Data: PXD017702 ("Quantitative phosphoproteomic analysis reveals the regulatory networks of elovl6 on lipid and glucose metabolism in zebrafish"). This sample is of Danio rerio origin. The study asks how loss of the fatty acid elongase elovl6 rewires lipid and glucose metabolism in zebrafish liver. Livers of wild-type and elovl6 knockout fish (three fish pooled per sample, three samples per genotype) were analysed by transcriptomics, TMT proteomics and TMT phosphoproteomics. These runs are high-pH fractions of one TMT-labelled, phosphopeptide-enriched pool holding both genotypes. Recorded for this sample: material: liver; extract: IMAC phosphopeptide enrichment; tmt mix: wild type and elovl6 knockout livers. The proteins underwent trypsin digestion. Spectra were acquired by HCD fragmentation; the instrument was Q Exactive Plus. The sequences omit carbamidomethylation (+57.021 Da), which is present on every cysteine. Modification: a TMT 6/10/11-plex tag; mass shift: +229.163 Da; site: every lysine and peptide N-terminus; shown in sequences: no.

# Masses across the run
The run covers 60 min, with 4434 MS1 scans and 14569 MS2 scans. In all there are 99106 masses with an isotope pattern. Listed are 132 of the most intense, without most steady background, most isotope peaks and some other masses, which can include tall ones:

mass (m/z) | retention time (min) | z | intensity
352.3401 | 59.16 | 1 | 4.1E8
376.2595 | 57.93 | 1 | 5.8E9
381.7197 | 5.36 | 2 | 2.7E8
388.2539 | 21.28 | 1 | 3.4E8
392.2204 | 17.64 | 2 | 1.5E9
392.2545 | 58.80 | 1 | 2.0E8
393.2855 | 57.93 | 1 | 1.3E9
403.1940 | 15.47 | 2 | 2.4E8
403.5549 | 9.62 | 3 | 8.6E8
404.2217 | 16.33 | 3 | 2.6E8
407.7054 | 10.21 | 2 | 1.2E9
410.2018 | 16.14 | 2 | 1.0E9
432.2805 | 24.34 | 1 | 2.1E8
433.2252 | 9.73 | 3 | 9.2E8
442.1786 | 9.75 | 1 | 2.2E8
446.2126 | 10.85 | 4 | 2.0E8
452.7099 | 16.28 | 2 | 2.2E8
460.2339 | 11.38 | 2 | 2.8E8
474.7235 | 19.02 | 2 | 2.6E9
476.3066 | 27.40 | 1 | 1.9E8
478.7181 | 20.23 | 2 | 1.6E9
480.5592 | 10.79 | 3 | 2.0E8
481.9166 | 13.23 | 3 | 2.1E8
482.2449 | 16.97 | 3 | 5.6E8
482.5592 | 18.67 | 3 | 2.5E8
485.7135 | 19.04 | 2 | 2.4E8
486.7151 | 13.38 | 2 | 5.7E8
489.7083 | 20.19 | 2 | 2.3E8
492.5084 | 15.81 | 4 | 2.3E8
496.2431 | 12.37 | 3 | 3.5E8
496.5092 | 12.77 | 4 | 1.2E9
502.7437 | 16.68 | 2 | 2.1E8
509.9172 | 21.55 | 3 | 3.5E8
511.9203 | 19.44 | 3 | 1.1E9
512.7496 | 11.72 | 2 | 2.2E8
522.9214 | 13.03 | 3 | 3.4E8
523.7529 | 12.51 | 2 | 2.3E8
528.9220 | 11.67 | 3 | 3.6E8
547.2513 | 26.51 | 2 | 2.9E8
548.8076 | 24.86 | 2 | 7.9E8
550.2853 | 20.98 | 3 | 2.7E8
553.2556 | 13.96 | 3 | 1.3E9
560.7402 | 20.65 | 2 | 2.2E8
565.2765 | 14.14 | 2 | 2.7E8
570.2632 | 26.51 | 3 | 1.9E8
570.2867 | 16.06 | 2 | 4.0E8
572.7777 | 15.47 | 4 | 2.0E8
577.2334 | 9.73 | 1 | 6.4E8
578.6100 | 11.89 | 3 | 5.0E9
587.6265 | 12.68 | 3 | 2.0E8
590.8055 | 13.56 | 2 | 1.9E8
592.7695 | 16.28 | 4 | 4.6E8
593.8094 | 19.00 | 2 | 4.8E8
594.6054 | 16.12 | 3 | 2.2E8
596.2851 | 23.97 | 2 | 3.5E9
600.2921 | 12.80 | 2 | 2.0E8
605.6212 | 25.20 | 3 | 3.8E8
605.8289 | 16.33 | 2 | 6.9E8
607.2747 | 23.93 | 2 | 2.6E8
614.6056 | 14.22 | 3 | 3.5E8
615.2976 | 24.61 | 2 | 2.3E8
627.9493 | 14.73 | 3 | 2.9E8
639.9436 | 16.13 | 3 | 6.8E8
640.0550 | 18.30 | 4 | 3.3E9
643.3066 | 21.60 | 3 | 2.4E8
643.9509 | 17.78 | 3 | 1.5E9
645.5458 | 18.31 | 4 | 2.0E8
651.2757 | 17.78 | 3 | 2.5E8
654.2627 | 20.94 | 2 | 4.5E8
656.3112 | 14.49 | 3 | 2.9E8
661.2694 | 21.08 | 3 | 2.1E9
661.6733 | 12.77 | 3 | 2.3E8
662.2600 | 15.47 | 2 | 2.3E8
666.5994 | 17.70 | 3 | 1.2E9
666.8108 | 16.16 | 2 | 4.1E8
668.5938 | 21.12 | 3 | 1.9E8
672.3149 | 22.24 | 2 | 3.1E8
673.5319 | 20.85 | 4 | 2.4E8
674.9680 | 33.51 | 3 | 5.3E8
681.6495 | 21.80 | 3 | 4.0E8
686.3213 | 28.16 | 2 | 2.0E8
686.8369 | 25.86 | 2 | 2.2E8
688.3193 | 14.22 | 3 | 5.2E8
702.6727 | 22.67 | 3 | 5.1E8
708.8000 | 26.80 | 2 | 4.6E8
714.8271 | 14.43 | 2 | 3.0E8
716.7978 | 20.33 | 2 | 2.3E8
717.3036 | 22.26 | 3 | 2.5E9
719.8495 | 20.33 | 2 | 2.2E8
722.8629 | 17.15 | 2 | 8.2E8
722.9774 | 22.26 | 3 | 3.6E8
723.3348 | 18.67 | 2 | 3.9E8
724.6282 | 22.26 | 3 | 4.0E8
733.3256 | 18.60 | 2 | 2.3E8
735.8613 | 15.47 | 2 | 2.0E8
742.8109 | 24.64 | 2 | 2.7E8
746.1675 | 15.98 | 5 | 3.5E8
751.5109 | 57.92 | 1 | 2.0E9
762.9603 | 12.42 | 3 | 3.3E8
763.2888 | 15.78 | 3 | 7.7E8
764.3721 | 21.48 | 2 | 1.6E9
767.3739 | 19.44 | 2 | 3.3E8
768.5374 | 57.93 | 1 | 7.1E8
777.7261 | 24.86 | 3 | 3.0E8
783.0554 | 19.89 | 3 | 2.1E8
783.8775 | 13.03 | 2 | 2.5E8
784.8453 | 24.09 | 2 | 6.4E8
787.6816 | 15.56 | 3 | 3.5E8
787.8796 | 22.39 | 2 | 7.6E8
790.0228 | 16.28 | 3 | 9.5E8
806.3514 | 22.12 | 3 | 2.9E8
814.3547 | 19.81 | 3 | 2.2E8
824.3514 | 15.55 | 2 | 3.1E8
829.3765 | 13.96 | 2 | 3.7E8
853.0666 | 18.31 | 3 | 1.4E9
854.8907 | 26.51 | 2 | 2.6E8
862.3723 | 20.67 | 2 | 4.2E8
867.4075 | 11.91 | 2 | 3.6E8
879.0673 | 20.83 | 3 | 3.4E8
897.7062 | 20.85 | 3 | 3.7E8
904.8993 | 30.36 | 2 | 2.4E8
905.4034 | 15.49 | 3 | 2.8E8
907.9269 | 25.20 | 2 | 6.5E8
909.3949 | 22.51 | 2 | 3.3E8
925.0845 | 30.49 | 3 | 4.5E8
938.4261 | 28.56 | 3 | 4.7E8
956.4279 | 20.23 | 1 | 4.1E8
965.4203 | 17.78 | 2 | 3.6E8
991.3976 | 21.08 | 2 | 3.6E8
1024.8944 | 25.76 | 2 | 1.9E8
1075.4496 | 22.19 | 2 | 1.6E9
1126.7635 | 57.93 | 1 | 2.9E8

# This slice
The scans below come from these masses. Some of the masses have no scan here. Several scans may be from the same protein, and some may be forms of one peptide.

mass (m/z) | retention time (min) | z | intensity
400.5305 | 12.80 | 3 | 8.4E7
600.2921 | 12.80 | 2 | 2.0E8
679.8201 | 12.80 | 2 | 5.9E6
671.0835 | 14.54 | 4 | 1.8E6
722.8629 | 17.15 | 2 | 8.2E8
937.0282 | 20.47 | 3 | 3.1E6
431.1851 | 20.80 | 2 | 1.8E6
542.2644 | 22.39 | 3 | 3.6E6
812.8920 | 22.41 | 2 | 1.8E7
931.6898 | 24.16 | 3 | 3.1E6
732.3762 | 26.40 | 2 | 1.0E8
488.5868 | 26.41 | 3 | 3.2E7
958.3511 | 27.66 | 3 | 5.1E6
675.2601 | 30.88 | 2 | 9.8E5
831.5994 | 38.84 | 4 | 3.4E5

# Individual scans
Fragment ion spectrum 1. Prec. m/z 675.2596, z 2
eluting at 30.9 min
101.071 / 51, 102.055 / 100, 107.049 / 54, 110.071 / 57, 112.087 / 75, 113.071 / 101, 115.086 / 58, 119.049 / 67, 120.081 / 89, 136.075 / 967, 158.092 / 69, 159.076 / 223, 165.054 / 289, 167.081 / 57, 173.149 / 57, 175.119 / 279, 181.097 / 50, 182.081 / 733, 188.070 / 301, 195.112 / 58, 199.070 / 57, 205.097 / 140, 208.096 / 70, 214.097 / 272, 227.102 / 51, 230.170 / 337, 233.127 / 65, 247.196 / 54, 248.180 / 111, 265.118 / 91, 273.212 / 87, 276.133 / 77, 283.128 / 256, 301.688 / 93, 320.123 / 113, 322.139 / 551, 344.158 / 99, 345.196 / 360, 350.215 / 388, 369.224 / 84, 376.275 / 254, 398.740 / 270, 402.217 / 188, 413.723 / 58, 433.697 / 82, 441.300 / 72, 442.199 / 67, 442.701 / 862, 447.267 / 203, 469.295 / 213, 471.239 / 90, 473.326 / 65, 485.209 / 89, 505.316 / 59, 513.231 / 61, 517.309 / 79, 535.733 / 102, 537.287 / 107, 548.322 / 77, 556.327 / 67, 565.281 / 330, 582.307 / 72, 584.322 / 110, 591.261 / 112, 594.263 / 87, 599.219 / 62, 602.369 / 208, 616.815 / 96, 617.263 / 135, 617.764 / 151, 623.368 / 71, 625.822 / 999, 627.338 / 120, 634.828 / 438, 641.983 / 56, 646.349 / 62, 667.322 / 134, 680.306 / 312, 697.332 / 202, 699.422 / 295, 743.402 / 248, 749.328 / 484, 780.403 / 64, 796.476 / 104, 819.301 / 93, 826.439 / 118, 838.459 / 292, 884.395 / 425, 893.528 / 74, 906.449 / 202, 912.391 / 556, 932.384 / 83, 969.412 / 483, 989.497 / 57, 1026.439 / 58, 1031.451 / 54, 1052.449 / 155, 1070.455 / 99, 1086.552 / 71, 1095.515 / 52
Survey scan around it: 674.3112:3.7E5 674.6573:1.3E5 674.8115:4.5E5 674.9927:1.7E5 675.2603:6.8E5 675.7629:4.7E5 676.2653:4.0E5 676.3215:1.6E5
Sequence: DGYDS[+79.9663]YGTY, probability 99%
Peak labels:
136.08: imm(Y)
182.08: y1
912.39: b6-H3PO4
322.14: y3-H2O
749.33: b5-H3PO4
969.41: b7-H3PO4
345.20: b1
230.17: intact tag
565.28: b3
680.31: b4
283.13: y2
402.22: b2
537.29: a3
1070.46: b8-H3PO4
265.12: y2-H2O

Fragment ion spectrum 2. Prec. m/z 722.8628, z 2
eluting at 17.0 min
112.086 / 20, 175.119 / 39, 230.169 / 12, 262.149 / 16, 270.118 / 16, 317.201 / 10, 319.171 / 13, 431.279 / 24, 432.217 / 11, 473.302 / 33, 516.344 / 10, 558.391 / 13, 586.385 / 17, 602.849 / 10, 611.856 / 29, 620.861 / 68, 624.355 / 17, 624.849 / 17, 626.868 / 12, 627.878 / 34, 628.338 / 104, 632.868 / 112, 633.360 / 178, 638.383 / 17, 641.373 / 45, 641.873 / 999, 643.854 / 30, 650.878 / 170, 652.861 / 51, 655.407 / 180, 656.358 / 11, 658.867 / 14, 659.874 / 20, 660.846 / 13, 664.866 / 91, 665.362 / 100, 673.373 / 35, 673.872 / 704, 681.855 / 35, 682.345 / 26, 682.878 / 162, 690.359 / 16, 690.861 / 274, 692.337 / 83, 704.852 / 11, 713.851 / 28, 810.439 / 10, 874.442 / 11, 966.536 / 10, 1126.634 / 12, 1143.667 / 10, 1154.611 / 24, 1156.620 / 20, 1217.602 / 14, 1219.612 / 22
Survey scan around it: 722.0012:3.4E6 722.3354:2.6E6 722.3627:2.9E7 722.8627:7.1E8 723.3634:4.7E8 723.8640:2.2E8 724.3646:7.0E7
Sequence: SRLS[+79.9663]PVSM[+15.9949]SR, probability 99%
Peak labels:
673.87: precursor-H3PO4 2+
690.86: precursor-CH4SO 2+
655.41: b4-H3PO4
628.34: y6-CH4SO
692.34: y6
175.12: y1
473.30: b2
713.85: precursor-H2O 2+
112.09: imm(R-NH3)
586.39: b3
262.15: y2
558.39: a3
230.17: intact tag
874.44: y8-H3PO4
432.22: y4-CH4SO
317.20: b1

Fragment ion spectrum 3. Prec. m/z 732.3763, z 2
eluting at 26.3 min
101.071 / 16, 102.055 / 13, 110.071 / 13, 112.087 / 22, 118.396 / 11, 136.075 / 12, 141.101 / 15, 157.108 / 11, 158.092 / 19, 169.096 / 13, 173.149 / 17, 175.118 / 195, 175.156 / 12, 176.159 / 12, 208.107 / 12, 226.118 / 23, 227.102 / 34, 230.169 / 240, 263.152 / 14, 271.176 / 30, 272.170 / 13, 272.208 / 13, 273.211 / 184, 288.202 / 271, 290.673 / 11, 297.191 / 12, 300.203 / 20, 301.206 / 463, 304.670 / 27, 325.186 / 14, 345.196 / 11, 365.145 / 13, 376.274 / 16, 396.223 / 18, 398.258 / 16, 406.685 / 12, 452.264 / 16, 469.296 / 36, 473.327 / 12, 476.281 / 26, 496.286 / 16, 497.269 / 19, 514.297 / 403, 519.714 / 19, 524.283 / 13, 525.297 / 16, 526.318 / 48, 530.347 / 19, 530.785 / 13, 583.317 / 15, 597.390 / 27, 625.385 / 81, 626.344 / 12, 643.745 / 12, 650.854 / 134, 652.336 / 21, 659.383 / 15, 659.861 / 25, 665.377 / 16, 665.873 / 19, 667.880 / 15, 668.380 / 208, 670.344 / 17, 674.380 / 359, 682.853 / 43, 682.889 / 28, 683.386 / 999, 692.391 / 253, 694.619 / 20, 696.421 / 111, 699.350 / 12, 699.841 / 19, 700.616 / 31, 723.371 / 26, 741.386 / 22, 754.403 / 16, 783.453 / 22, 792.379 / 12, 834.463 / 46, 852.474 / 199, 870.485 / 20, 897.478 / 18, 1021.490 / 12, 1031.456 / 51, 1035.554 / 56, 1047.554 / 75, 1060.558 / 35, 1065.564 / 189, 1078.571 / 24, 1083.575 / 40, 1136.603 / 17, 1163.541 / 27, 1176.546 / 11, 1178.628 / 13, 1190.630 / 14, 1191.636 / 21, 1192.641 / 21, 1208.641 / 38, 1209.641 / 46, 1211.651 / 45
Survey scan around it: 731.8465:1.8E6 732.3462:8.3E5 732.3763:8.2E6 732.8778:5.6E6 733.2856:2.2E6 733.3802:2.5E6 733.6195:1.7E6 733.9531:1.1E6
Sequence: APAGVASS[+79.9663]PELR, probability 99%
Peak labels:
683.39: precursor-H3PO4 2+
301.21: b1
514.30: y4
288.20: y2
230.17: intact tag
852.47: b8-H3PO4
175.12: y1
1065.56: y11-H3PO4
273.21: a1
696.42: b6
625.39: b5
526.32: b4
469.30: b3
227.10: internal-PE
271.18: y2-NH3
1163.54: y11
597.39: a5
723.37: precursor-H2O 2+
1078.57: b10-H3PO4
226.12: internal-PAG
112.09: imm(R-NH3)
783.45: b7
741.39: y7-H3PO4
158.09: y1-NH3
497.27: y4-NH3
396.22: internal-PAGVA
897.48: y9-H3PO4
670.34: y6-H3PO4
398.26: b2
496.29: y4-H2O
583.32: y5-H3PO4
141.10: internal-PA-CO
325.19: internal-PAGV
169.10: internal-PA
102.06: imm(E)
1176.55: b10
157.11: y1-H2O

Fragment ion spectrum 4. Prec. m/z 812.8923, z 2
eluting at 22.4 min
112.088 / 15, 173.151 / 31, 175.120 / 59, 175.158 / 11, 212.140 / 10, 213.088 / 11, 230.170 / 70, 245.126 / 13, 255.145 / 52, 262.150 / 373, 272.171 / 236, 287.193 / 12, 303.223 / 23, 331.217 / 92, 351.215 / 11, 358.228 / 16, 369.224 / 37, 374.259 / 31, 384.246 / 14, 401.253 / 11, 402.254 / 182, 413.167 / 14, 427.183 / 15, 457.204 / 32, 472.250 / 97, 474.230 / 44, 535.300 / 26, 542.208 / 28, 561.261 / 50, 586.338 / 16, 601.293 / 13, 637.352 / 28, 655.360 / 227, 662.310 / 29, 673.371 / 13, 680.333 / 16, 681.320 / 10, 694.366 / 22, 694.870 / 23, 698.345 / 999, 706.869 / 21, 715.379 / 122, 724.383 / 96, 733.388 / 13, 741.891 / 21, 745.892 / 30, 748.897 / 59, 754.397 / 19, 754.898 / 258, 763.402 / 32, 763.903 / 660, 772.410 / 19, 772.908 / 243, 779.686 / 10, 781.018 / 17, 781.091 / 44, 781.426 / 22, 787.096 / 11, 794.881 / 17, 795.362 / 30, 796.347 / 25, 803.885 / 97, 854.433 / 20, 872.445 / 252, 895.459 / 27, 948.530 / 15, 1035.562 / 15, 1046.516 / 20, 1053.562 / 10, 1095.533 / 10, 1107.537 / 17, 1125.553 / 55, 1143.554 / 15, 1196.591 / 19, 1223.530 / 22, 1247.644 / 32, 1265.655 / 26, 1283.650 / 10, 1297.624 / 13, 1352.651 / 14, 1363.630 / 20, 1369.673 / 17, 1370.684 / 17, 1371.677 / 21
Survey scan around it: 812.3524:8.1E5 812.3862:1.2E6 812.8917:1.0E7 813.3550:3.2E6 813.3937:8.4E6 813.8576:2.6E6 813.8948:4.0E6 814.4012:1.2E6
Sequence: TAPSS[+79.9663]PLTSPDSR, probability 99%
Peak labels:
763.90: precursor-H3PO4 2+
262.15: y2
872.45: y8
655.36: b5-H3PO4
402.25: b2
803.89: precursor-H2O 2+
331.22: b1
230.17: intact tag
175.12: y1
1125.55: y11-H3PO4
561.26: y5
474.23: y4
457.20: y4-NH3
374.26: a2
662.31: y6
1265.66: b11-H3PO4
303.22: a1
1223.53: y11
1363.63: b11
854.43: y8-H2O
1046.52: b8-H2O
1196.59: y12-H3PO4
586.34: b4
112.09: imm(R-NH3)
384.25: b2-H2O
245.13: y2-NH3
213.09: internal-PD

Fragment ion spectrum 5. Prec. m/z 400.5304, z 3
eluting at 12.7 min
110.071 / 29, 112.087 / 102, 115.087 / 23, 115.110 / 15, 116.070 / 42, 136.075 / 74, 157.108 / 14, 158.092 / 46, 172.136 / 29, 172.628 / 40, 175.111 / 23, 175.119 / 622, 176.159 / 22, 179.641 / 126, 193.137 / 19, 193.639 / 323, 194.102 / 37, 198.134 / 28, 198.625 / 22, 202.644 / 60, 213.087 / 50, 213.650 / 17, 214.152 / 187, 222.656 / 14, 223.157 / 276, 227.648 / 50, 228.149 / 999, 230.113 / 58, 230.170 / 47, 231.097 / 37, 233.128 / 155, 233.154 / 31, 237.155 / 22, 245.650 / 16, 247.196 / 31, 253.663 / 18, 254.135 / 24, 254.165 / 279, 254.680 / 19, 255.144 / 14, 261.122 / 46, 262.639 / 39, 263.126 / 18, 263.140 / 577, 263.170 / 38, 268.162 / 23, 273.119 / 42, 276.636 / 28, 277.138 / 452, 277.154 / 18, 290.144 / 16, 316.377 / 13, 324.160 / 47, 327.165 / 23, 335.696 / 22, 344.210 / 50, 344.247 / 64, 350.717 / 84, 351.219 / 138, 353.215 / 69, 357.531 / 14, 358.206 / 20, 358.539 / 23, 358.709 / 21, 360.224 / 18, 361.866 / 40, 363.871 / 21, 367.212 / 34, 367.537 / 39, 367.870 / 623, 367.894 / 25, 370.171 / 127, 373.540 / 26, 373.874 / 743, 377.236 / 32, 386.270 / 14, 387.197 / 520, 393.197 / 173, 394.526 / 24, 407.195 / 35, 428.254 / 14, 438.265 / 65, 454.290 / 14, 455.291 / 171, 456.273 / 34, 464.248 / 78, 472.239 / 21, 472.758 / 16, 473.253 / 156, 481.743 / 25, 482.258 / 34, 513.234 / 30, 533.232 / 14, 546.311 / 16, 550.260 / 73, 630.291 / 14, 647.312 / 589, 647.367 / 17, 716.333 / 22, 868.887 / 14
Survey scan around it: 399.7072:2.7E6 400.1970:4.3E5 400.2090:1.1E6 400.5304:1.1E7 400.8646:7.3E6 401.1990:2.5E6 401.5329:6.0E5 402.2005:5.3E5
Sequence: RS[+79.9663]PYPDR, probability 99%
Peak labels:
228.15: b2-H3PO4 2+
367.87: precursor-H3PO4 3+
175.12: y1
647.31: y5
387.20: y3
277.14: b2 2+
193.64: b1 2+
455.29: b2-H3PO4
233.13: internal-PY-CO
370.17: y3-NH3
112.09: imm(R-NH3)
464.25: b6-H3PO4 2+
136.08: imm(Y)
550.26: y4
213.09: internal-PD
324.16: y5 2+
230.17: intact tag
158.09: y1-NH3
261.12: internal-PY
273.12: y2-NH3
194.10: y3 2+
407.20: b4 2+
513.23: b6 2+
394.53: precursor-H2O 3+
716.33: y6-H3PO4
358.21: b4-H3PO4 2+
290.14: y2
386.27: b1
630.29: y5-NH3
157.11: y1-H2O
533.23: y4-NH3

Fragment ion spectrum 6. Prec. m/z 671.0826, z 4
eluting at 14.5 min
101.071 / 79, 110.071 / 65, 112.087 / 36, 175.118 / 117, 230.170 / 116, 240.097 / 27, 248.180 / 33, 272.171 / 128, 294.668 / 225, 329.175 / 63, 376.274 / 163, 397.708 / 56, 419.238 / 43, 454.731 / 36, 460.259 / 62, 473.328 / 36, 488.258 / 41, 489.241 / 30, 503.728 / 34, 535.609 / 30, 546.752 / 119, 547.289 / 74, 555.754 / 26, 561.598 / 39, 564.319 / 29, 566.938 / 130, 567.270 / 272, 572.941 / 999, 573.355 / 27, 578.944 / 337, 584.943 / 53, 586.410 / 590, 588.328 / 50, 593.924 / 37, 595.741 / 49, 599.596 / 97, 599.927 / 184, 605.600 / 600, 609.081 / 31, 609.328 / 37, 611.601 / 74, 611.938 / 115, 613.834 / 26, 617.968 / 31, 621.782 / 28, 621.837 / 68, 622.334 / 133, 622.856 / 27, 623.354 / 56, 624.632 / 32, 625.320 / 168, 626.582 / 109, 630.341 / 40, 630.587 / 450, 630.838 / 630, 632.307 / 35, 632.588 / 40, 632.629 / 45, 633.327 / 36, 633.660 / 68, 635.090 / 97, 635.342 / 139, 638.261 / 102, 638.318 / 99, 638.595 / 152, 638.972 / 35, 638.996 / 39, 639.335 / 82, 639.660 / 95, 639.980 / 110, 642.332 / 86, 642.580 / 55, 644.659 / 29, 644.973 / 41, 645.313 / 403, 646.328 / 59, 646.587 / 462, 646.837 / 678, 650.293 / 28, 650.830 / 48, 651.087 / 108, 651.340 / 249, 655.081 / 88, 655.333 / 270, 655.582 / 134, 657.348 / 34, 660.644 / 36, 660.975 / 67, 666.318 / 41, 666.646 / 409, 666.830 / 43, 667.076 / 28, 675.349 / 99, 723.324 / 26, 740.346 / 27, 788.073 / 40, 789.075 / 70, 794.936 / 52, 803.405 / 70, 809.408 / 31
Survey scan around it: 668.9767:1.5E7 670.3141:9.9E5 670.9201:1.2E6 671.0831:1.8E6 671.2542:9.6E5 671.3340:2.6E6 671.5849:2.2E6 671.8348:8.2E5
Sequence: TESQQQEM[+15.9949]EEHRRT[+79.9663]PIK, probability 90%
Peak labels:
646.84: precursor-H3PO4 4+ isotope
586.41: y3
646.59: precursor-H3PO4 4+
376.27: y1
230.17: intact tag
675.35: b4
655.08: precursor-CH4SO 4+
101.07: imm(Q)
547.29: b3
803.41: b5
110.07: imm(H)
460.26: b2
666.83: precursor-NH3 4+
112.09: imm(R-NH3)
638.97: b13 3+
667.08: precursor-NH3 4+ isotope

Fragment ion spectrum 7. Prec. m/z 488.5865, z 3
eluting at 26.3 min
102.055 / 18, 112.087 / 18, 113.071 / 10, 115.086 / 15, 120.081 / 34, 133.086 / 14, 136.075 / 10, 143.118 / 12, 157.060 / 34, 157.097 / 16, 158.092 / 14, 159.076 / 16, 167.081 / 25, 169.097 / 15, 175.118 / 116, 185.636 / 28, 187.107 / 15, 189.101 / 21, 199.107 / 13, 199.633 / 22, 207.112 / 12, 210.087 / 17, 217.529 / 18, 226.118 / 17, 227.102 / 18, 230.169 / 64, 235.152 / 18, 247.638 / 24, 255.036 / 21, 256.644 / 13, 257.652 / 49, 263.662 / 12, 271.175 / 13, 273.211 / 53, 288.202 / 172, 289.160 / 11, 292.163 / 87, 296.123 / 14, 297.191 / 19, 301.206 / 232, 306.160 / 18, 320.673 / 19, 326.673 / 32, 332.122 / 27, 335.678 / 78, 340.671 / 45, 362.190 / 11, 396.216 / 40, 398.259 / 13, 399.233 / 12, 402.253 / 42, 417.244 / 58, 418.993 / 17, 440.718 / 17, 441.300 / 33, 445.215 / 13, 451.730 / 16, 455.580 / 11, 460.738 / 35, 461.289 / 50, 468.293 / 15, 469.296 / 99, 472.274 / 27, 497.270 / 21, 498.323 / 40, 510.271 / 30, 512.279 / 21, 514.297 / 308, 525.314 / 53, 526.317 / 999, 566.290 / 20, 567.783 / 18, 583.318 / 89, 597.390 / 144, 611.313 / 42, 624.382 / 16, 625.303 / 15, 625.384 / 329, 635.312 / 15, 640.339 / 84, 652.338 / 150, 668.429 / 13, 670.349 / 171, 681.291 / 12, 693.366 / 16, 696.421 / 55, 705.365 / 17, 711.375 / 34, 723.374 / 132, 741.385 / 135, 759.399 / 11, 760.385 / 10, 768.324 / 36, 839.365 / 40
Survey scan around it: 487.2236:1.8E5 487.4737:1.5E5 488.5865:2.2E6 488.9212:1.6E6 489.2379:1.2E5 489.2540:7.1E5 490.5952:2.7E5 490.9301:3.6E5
The same neutral mass as scan 3, in a different charge state and at about the same time. Shared peaks include scan 3's b2, b3, b4, b5, b6, y1, y2 and y4.
Sequence: APAGVASS[+79.9663]PELR, probability 99%
Peak labels:
526.32: b4
625.38: b5
514.30: y4
301.21: b1
288.20: y2
670.35: y6-H3PO4
597.39: a5
741.39: y7-H3PO4
175.12: y1
469.30: b3
583.32: y5-H3PO4
292.16: y5-H3PO4 2+
335.68: y6-H3PO4 2+
230.17: intact tag
417.24: y3
696.42: b6
273.21: a1
257.65: y4 2+
839.37: y7
498.32: a4
768.32: y6
441.30: a3
497.27: y4-NH3
255.04: internal-SS[+79.9663]
227.10: internal-PE
112.09: imm(R-NH3)
102.06: imm(E)
226.12: internal-PAG
159.08: internal-AS
157.10: internal-GV
169.10: internal-PA
158.09: y1-NH3
271.18: y2-NH3
668.43: a6
398.26: b2
199.11: internal-PE-CO
399.23: y3-H2O
681.29: y5

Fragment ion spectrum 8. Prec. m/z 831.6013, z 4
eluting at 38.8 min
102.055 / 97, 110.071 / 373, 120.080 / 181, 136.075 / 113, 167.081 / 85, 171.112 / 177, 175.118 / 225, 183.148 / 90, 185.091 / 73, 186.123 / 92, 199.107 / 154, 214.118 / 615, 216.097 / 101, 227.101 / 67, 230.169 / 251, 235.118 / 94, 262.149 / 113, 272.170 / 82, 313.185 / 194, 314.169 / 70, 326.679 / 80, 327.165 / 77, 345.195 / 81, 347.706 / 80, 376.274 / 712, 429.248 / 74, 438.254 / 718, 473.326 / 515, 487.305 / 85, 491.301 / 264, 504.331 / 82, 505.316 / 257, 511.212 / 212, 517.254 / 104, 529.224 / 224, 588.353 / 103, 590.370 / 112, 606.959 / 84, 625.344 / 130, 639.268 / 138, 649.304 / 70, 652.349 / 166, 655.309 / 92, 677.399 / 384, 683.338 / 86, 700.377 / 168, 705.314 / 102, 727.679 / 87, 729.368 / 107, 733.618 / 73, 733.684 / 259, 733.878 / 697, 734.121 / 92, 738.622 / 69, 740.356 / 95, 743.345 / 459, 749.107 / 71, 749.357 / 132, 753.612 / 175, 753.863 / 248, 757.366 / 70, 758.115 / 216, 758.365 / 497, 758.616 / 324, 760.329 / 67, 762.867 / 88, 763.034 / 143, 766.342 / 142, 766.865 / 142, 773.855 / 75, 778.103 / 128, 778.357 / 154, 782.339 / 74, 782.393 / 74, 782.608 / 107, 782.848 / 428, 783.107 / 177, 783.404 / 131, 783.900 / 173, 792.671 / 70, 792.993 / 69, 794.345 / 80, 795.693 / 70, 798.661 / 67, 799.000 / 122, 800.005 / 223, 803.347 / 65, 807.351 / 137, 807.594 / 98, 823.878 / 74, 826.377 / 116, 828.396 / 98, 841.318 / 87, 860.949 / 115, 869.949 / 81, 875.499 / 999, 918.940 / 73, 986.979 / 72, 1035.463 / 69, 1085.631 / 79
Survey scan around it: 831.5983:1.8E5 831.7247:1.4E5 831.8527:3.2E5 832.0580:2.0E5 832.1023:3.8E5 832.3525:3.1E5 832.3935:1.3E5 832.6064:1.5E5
Sequence: no reliable match

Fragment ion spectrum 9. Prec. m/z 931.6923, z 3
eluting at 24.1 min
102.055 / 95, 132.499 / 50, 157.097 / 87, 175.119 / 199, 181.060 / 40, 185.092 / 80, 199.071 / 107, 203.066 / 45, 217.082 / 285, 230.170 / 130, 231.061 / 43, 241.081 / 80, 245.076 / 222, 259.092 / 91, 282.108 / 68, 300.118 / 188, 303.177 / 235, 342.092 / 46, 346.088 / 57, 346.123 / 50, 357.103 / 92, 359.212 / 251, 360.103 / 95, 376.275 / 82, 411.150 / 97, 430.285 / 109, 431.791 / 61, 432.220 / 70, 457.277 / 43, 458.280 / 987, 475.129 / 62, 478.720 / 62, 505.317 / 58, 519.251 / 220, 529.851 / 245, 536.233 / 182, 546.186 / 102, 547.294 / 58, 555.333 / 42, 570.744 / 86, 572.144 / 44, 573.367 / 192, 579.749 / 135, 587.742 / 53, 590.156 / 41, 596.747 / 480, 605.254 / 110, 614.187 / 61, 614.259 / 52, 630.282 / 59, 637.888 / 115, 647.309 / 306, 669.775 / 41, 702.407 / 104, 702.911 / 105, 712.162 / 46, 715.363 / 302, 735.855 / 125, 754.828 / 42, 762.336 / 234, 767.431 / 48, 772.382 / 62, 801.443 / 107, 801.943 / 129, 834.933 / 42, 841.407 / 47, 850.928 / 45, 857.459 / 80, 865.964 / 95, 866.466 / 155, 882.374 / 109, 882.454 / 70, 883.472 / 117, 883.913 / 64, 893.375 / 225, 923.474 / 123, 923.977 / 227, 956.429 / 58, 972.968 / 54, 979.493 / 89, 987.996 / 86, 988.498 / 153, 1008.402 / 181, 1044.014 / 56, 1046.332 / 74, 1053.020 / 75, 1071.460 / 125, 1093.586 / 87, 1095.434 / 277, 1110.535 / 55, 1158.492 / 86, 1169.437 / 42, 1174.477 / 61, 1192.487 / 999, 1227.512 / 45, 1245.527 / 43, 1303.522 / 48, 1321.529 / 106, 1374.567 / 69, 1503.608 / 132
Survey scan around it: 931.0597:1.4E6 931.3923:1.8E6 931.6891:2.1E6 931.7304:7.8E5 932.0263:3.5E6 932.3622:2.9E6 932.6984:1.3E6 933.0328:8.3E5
Sequence: EVPCGS[+79.9663]DDSSEEPSDMDQSEQR, probability 99%
Peak labels:
1192.49: y10
458.28: b2
596.75: y10 2+
647.31: y5
715.36: b4
217.08: internal-SE
1095.43: y9
359.21: b1
303.18: y2
762.34: y6
893.38: y7
519.25: y4
175.12: y1
300.12: internal-PSD
1008.40: y8
1503.61: b12-H3PO4
230.17: intact tag
1071.46: b8-H3PO4
430.29: a2
199.07: internal-SE-H2O
1321.53: y11
546.19: internal-PSDMD
102.06: imm(E)
259.09: internal-EE
157.10: internal-PS-CO
1158.49: b9-H3PO4
241.08: internal-EE-H2O
185.09: internal-PS
432.22: y3
1374.57: b11-H3PO4
282.11: internal-PSD-H2O
772.38: b5
1174.48: y10-H2O
630.28: y5-NH3
956.43: b7-H3PO4
587.74: y10-H2O 2+
346.12: internal-SEE
1303.52: y11-H2O
841.41: b6-H3PO4
712.16: internal-PCGS[+79.9663]DD
203.07: internal-DS
231.06: internal-DD
1245.53: b10-H3PO4
1169.44: b8
555.33: b3

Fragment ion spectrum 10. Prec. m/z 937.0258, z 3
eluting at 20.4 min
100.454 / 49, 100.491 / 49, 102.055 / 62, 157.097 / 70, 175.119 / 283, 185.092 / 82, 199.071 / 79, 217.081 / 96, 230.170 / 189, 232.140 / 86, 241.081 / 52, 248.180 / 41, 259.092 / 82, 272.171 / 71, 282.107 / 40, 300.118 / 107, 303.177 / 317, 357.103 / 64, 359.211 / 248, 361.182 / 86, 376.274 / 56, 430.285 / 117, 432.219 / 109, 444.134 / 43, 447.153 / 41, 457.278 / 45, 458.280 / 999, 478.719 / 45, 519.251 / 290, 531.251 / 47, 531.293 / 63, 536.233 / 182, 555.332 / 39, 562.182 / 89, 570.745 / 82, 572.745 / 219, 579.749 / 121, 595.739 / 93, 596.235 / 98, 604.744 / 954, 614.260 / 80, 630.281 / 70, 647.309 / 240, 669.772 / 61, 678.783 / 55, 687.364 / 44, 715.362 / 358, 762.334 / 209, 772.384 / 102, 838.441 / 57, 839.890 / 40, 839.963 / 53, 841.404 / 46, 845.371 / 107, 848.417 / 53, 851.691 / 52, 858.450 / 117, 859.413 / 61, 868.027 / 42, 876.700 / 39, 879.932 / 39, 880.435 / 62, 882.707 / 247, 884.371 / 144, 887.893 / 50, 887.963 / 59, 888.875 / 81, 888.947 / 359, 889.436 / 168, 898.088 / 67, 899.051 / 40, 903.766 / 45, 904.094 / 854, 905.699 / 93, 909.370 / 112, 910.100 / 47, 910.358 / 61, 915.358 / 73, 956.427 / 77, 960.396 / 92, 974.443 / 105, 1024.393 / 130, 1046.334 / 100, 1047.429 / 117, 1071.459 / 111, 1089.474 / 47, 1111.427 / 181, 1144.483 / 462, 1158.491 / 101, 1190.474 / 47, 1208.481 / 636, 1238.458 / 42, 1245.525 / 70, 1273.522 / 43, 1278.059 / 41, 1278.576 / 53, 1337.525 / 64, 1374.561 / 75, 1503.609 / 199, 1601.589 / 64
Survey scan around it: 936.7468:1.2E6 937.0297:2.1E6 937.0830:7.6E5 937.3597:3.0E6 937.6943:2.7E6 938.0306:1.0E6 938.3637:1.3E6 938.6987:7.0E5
Against scan 9, the neutral mass is about 16.00 Da heavier. Recurring here: scan 9's b4, b5, y1, y2, y3, y4, y5 and y6. Moved by the same mass, divided by the ion's charge: scan 9's y7 to 909.37, y8 to 1024.39, y9 to 1111.43, y10 to 1208.48, y10 2+ to 604.74.
Sequence: EVPCGSDDS[+79.9663]SEEPSDM[+15.9949]DQSEQR, probability 70%; EVPCGS[+79.9663]DDSSEEPSDM[+15.9949]DQSEQR, probability 20%
Peak labels (first sequence):
458.28: b2
604.74: y10 2+
1208.48: y10
1144.48: y10-CH4SO
715.36: b4
303.18: y2
519.25: y4
175.12: y1
359.21: b1
647.31: y5
572.75: y10-CH4SO 2+
762.33: y6
1503.61: b12-H3PO4
230.17: intact tag
1111.43: y9
1024.39: y8
1047.43: y9-CH4SO
430.29: a2
909.37: y7
1071.46: b8-H2O
432.22: y3
845.37: y7-CH4SO
300.12: internal-PSD
974.44: b7
772.38: b5
1158.49: b9-H3PO4
596.24: y10-NH3 2+
217.08: internal-SE
595.74: y10-H2O 2+
960.40: y8-CH4SO
562.18: internal-PSDM[+15.9949]D
259.09: internal-EE
185.09: internal-PS
199.07: internal-SE-H2O
956.43: b7-H2O
1374.56: b11-H3PO4
157.10: internal-PS-CO
630.28: y5-NH3
1245.53: b10-H3PO4
1337.53: y11
1601.59: b12
102.06: imm(E)
859.41: b6
241.08: internal-EE-H2O
1190.47: y10-H2O
1089.47: b8
841.40: b6-H2O
687.36: a4
1273.52: y11-CH4SO
1238.46: b9-H2O
447.15: internal-PSDM[+15.9949]
282.11: internal-PSD-H2O
555.33: b3

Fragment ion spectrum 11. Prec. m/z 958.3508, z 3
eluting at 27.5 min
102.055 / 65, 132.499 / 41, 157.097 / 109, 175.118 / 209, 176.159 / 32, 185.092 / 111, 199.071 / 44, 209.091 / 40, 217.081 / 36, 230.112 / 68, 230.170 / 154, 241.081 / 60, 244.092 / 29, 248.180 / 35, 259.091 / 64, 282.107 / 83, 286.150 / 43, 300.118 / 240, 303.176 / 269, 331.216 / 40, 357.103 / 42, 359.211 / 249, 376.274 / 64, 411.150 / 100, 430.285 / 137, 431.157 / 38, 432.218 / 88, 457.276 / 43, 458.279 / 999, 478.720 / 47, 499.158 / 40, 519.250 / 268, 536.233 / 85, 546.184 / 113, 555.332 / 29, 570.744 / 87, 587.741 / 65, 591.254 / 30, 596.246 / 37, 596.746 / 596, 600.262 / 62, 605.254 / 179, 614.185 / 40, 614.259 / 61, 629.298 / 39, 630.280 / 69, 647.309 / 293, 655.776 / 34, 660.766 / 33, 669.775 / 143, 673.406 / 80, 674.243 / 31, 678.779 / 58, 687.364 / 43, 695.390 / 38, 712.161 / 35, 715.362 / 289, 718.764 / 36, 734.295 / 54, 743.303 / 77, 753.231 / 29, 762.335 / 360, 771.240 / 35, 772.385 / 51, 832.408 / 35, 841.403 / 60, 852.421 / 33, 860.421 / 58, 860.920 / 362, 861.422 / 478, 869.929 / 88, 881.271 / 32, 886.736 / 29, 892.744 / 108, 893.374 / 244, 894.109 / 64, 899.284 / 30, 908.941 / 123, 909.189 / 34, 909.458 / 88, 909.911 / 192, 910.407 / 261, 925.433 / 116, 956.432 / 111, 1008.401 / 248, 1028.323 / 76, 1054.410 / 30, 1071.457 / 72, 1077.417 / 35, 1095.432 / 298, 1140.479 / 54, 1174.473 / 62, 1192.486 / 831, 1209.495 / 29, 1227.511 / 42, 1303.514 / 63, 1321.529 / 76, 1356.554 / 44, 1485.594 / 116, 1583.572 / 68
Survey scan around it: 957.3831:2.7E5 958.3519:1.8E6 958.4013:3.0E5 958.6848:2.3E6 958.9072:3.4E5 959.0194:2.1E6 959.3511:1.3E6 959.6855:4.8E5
Relative to scan 9, this peptide measures about 79.98 Da heavier. Recurring here: that scan's y5, y6, y7, y8, y9, y10, y10 2+ and y11.
Sequence: EVPCGS[+79.9663]DDS[+79.9663]SEEPSDMDQSEQR, probability 60%; EVPCGS[+79.9663]DDSS[+79.9663]EEPSDMDQSEQR, probability 40%
Peak labels (first sequence):
458.28: b2
1192.49: y10
596.75: y10 2+
762.34: y6
1095.43: y9
647.31: y5
715.36: b4
303.18: y2
519.25: y4
359.21: b1
1008.40: y8
893.37: y7
300.12: internal-PSD
175.12: y1
230.17: intact tag
430.29: a2
546.18: internal-PSDMD
185.09: internal-PS
956.43: b7-H3PO4
157.10: internal-PS-CO
432.22: y3
282.11: internal-PSD-H2O
1321.53: y11
1071.46: b8-H3PO4
630.28: y5-NH3
1583.57: b12-H3PO4
102.06: imm(E)
587.74: y10-H2O 2+
259.09: internal-EE
1303.51: y11-H2O
1174.47: y10-H2O
241.08: internal-EE-H2O
841.40: b6-H3PO4
772.39: b5
199.07: internal-SE-H2O
687.36: a4
286.15: y2-NH3
331.22: a1
629.30: y5-H2O
431.16: internal-PSDM
217.08: internal-SE
712.16: internal-PCGS[+79.9663]DD
1077.42: y9-H2O
674.24: internal-PSDMDQ
1054.41: b7
244.09: internal-DQ
555.33: b3

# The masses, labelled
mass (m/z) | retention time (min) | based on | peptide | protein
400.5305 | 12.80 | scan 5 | RS[+79.9663]PYPDR | rbm4.3
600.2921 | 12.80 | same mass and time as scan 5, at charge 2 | RS[+79.9663]PYPDR | rbm4.3
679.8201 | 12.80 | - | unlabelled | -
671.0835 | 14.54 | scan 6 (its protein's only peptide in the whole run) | TESQQQEM[+15.9949]EEHRRT[+79.9663]PIK | bicral (rests on one peptide)
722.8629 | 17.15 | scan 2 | SRLS[+79.9663]PVSM[+15.9949]SR | rbm4.3
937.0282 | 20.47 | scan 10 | EVPCGSDDS[+79.9663]SEEPSDM[+15.9949]DQSEQR (site uncertain) | ppp4r2b
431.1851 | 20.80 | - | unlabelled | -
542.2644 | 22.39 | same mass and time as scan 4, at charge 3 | TAPSS[+79.9663]PLTSPDSR | tex2
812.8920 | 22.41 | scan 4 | TAPSS[+79.9663]PLTSPDSR | tex2
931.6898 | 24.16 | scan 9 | EVPCGS[+79.9663]DDSSEEPSDMDQSEQR | ppp4r2b
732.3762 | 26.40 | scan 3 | APAGVASS[+79.9663]PELR | ppp4r2b
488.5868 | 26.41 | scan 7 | APAGVASS[+79.9663]PELR | ppp4r2b
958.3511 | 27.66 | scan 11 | EVPCGS[+79.9663]DDS[+79.9663]SEEPSDMDQSEQR (site uncertain) | ppp4r2b
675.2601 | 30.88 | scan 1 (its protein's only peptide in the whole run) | DGYDS[+79.9663]YGTY | cirbpb (rests on one peptide)
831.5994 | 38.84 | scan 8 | unlabelled | -

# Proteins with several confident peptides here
- Scans 2 and 5: 2 peptides of RNA-binding motif protein 4.3 (rbm4.3, Q6NXC1). These scans cover residues 200-206 and 305-314 of its 341 residues.
- Scans 3, 7, 9, 10 and 11: 2 peptides of Serine/threonine-protein phosphatase 4 regulatory subunit 2-B (ppp4r2b, A1L1M4). These scans cover residues 341-374 of its 426 residues.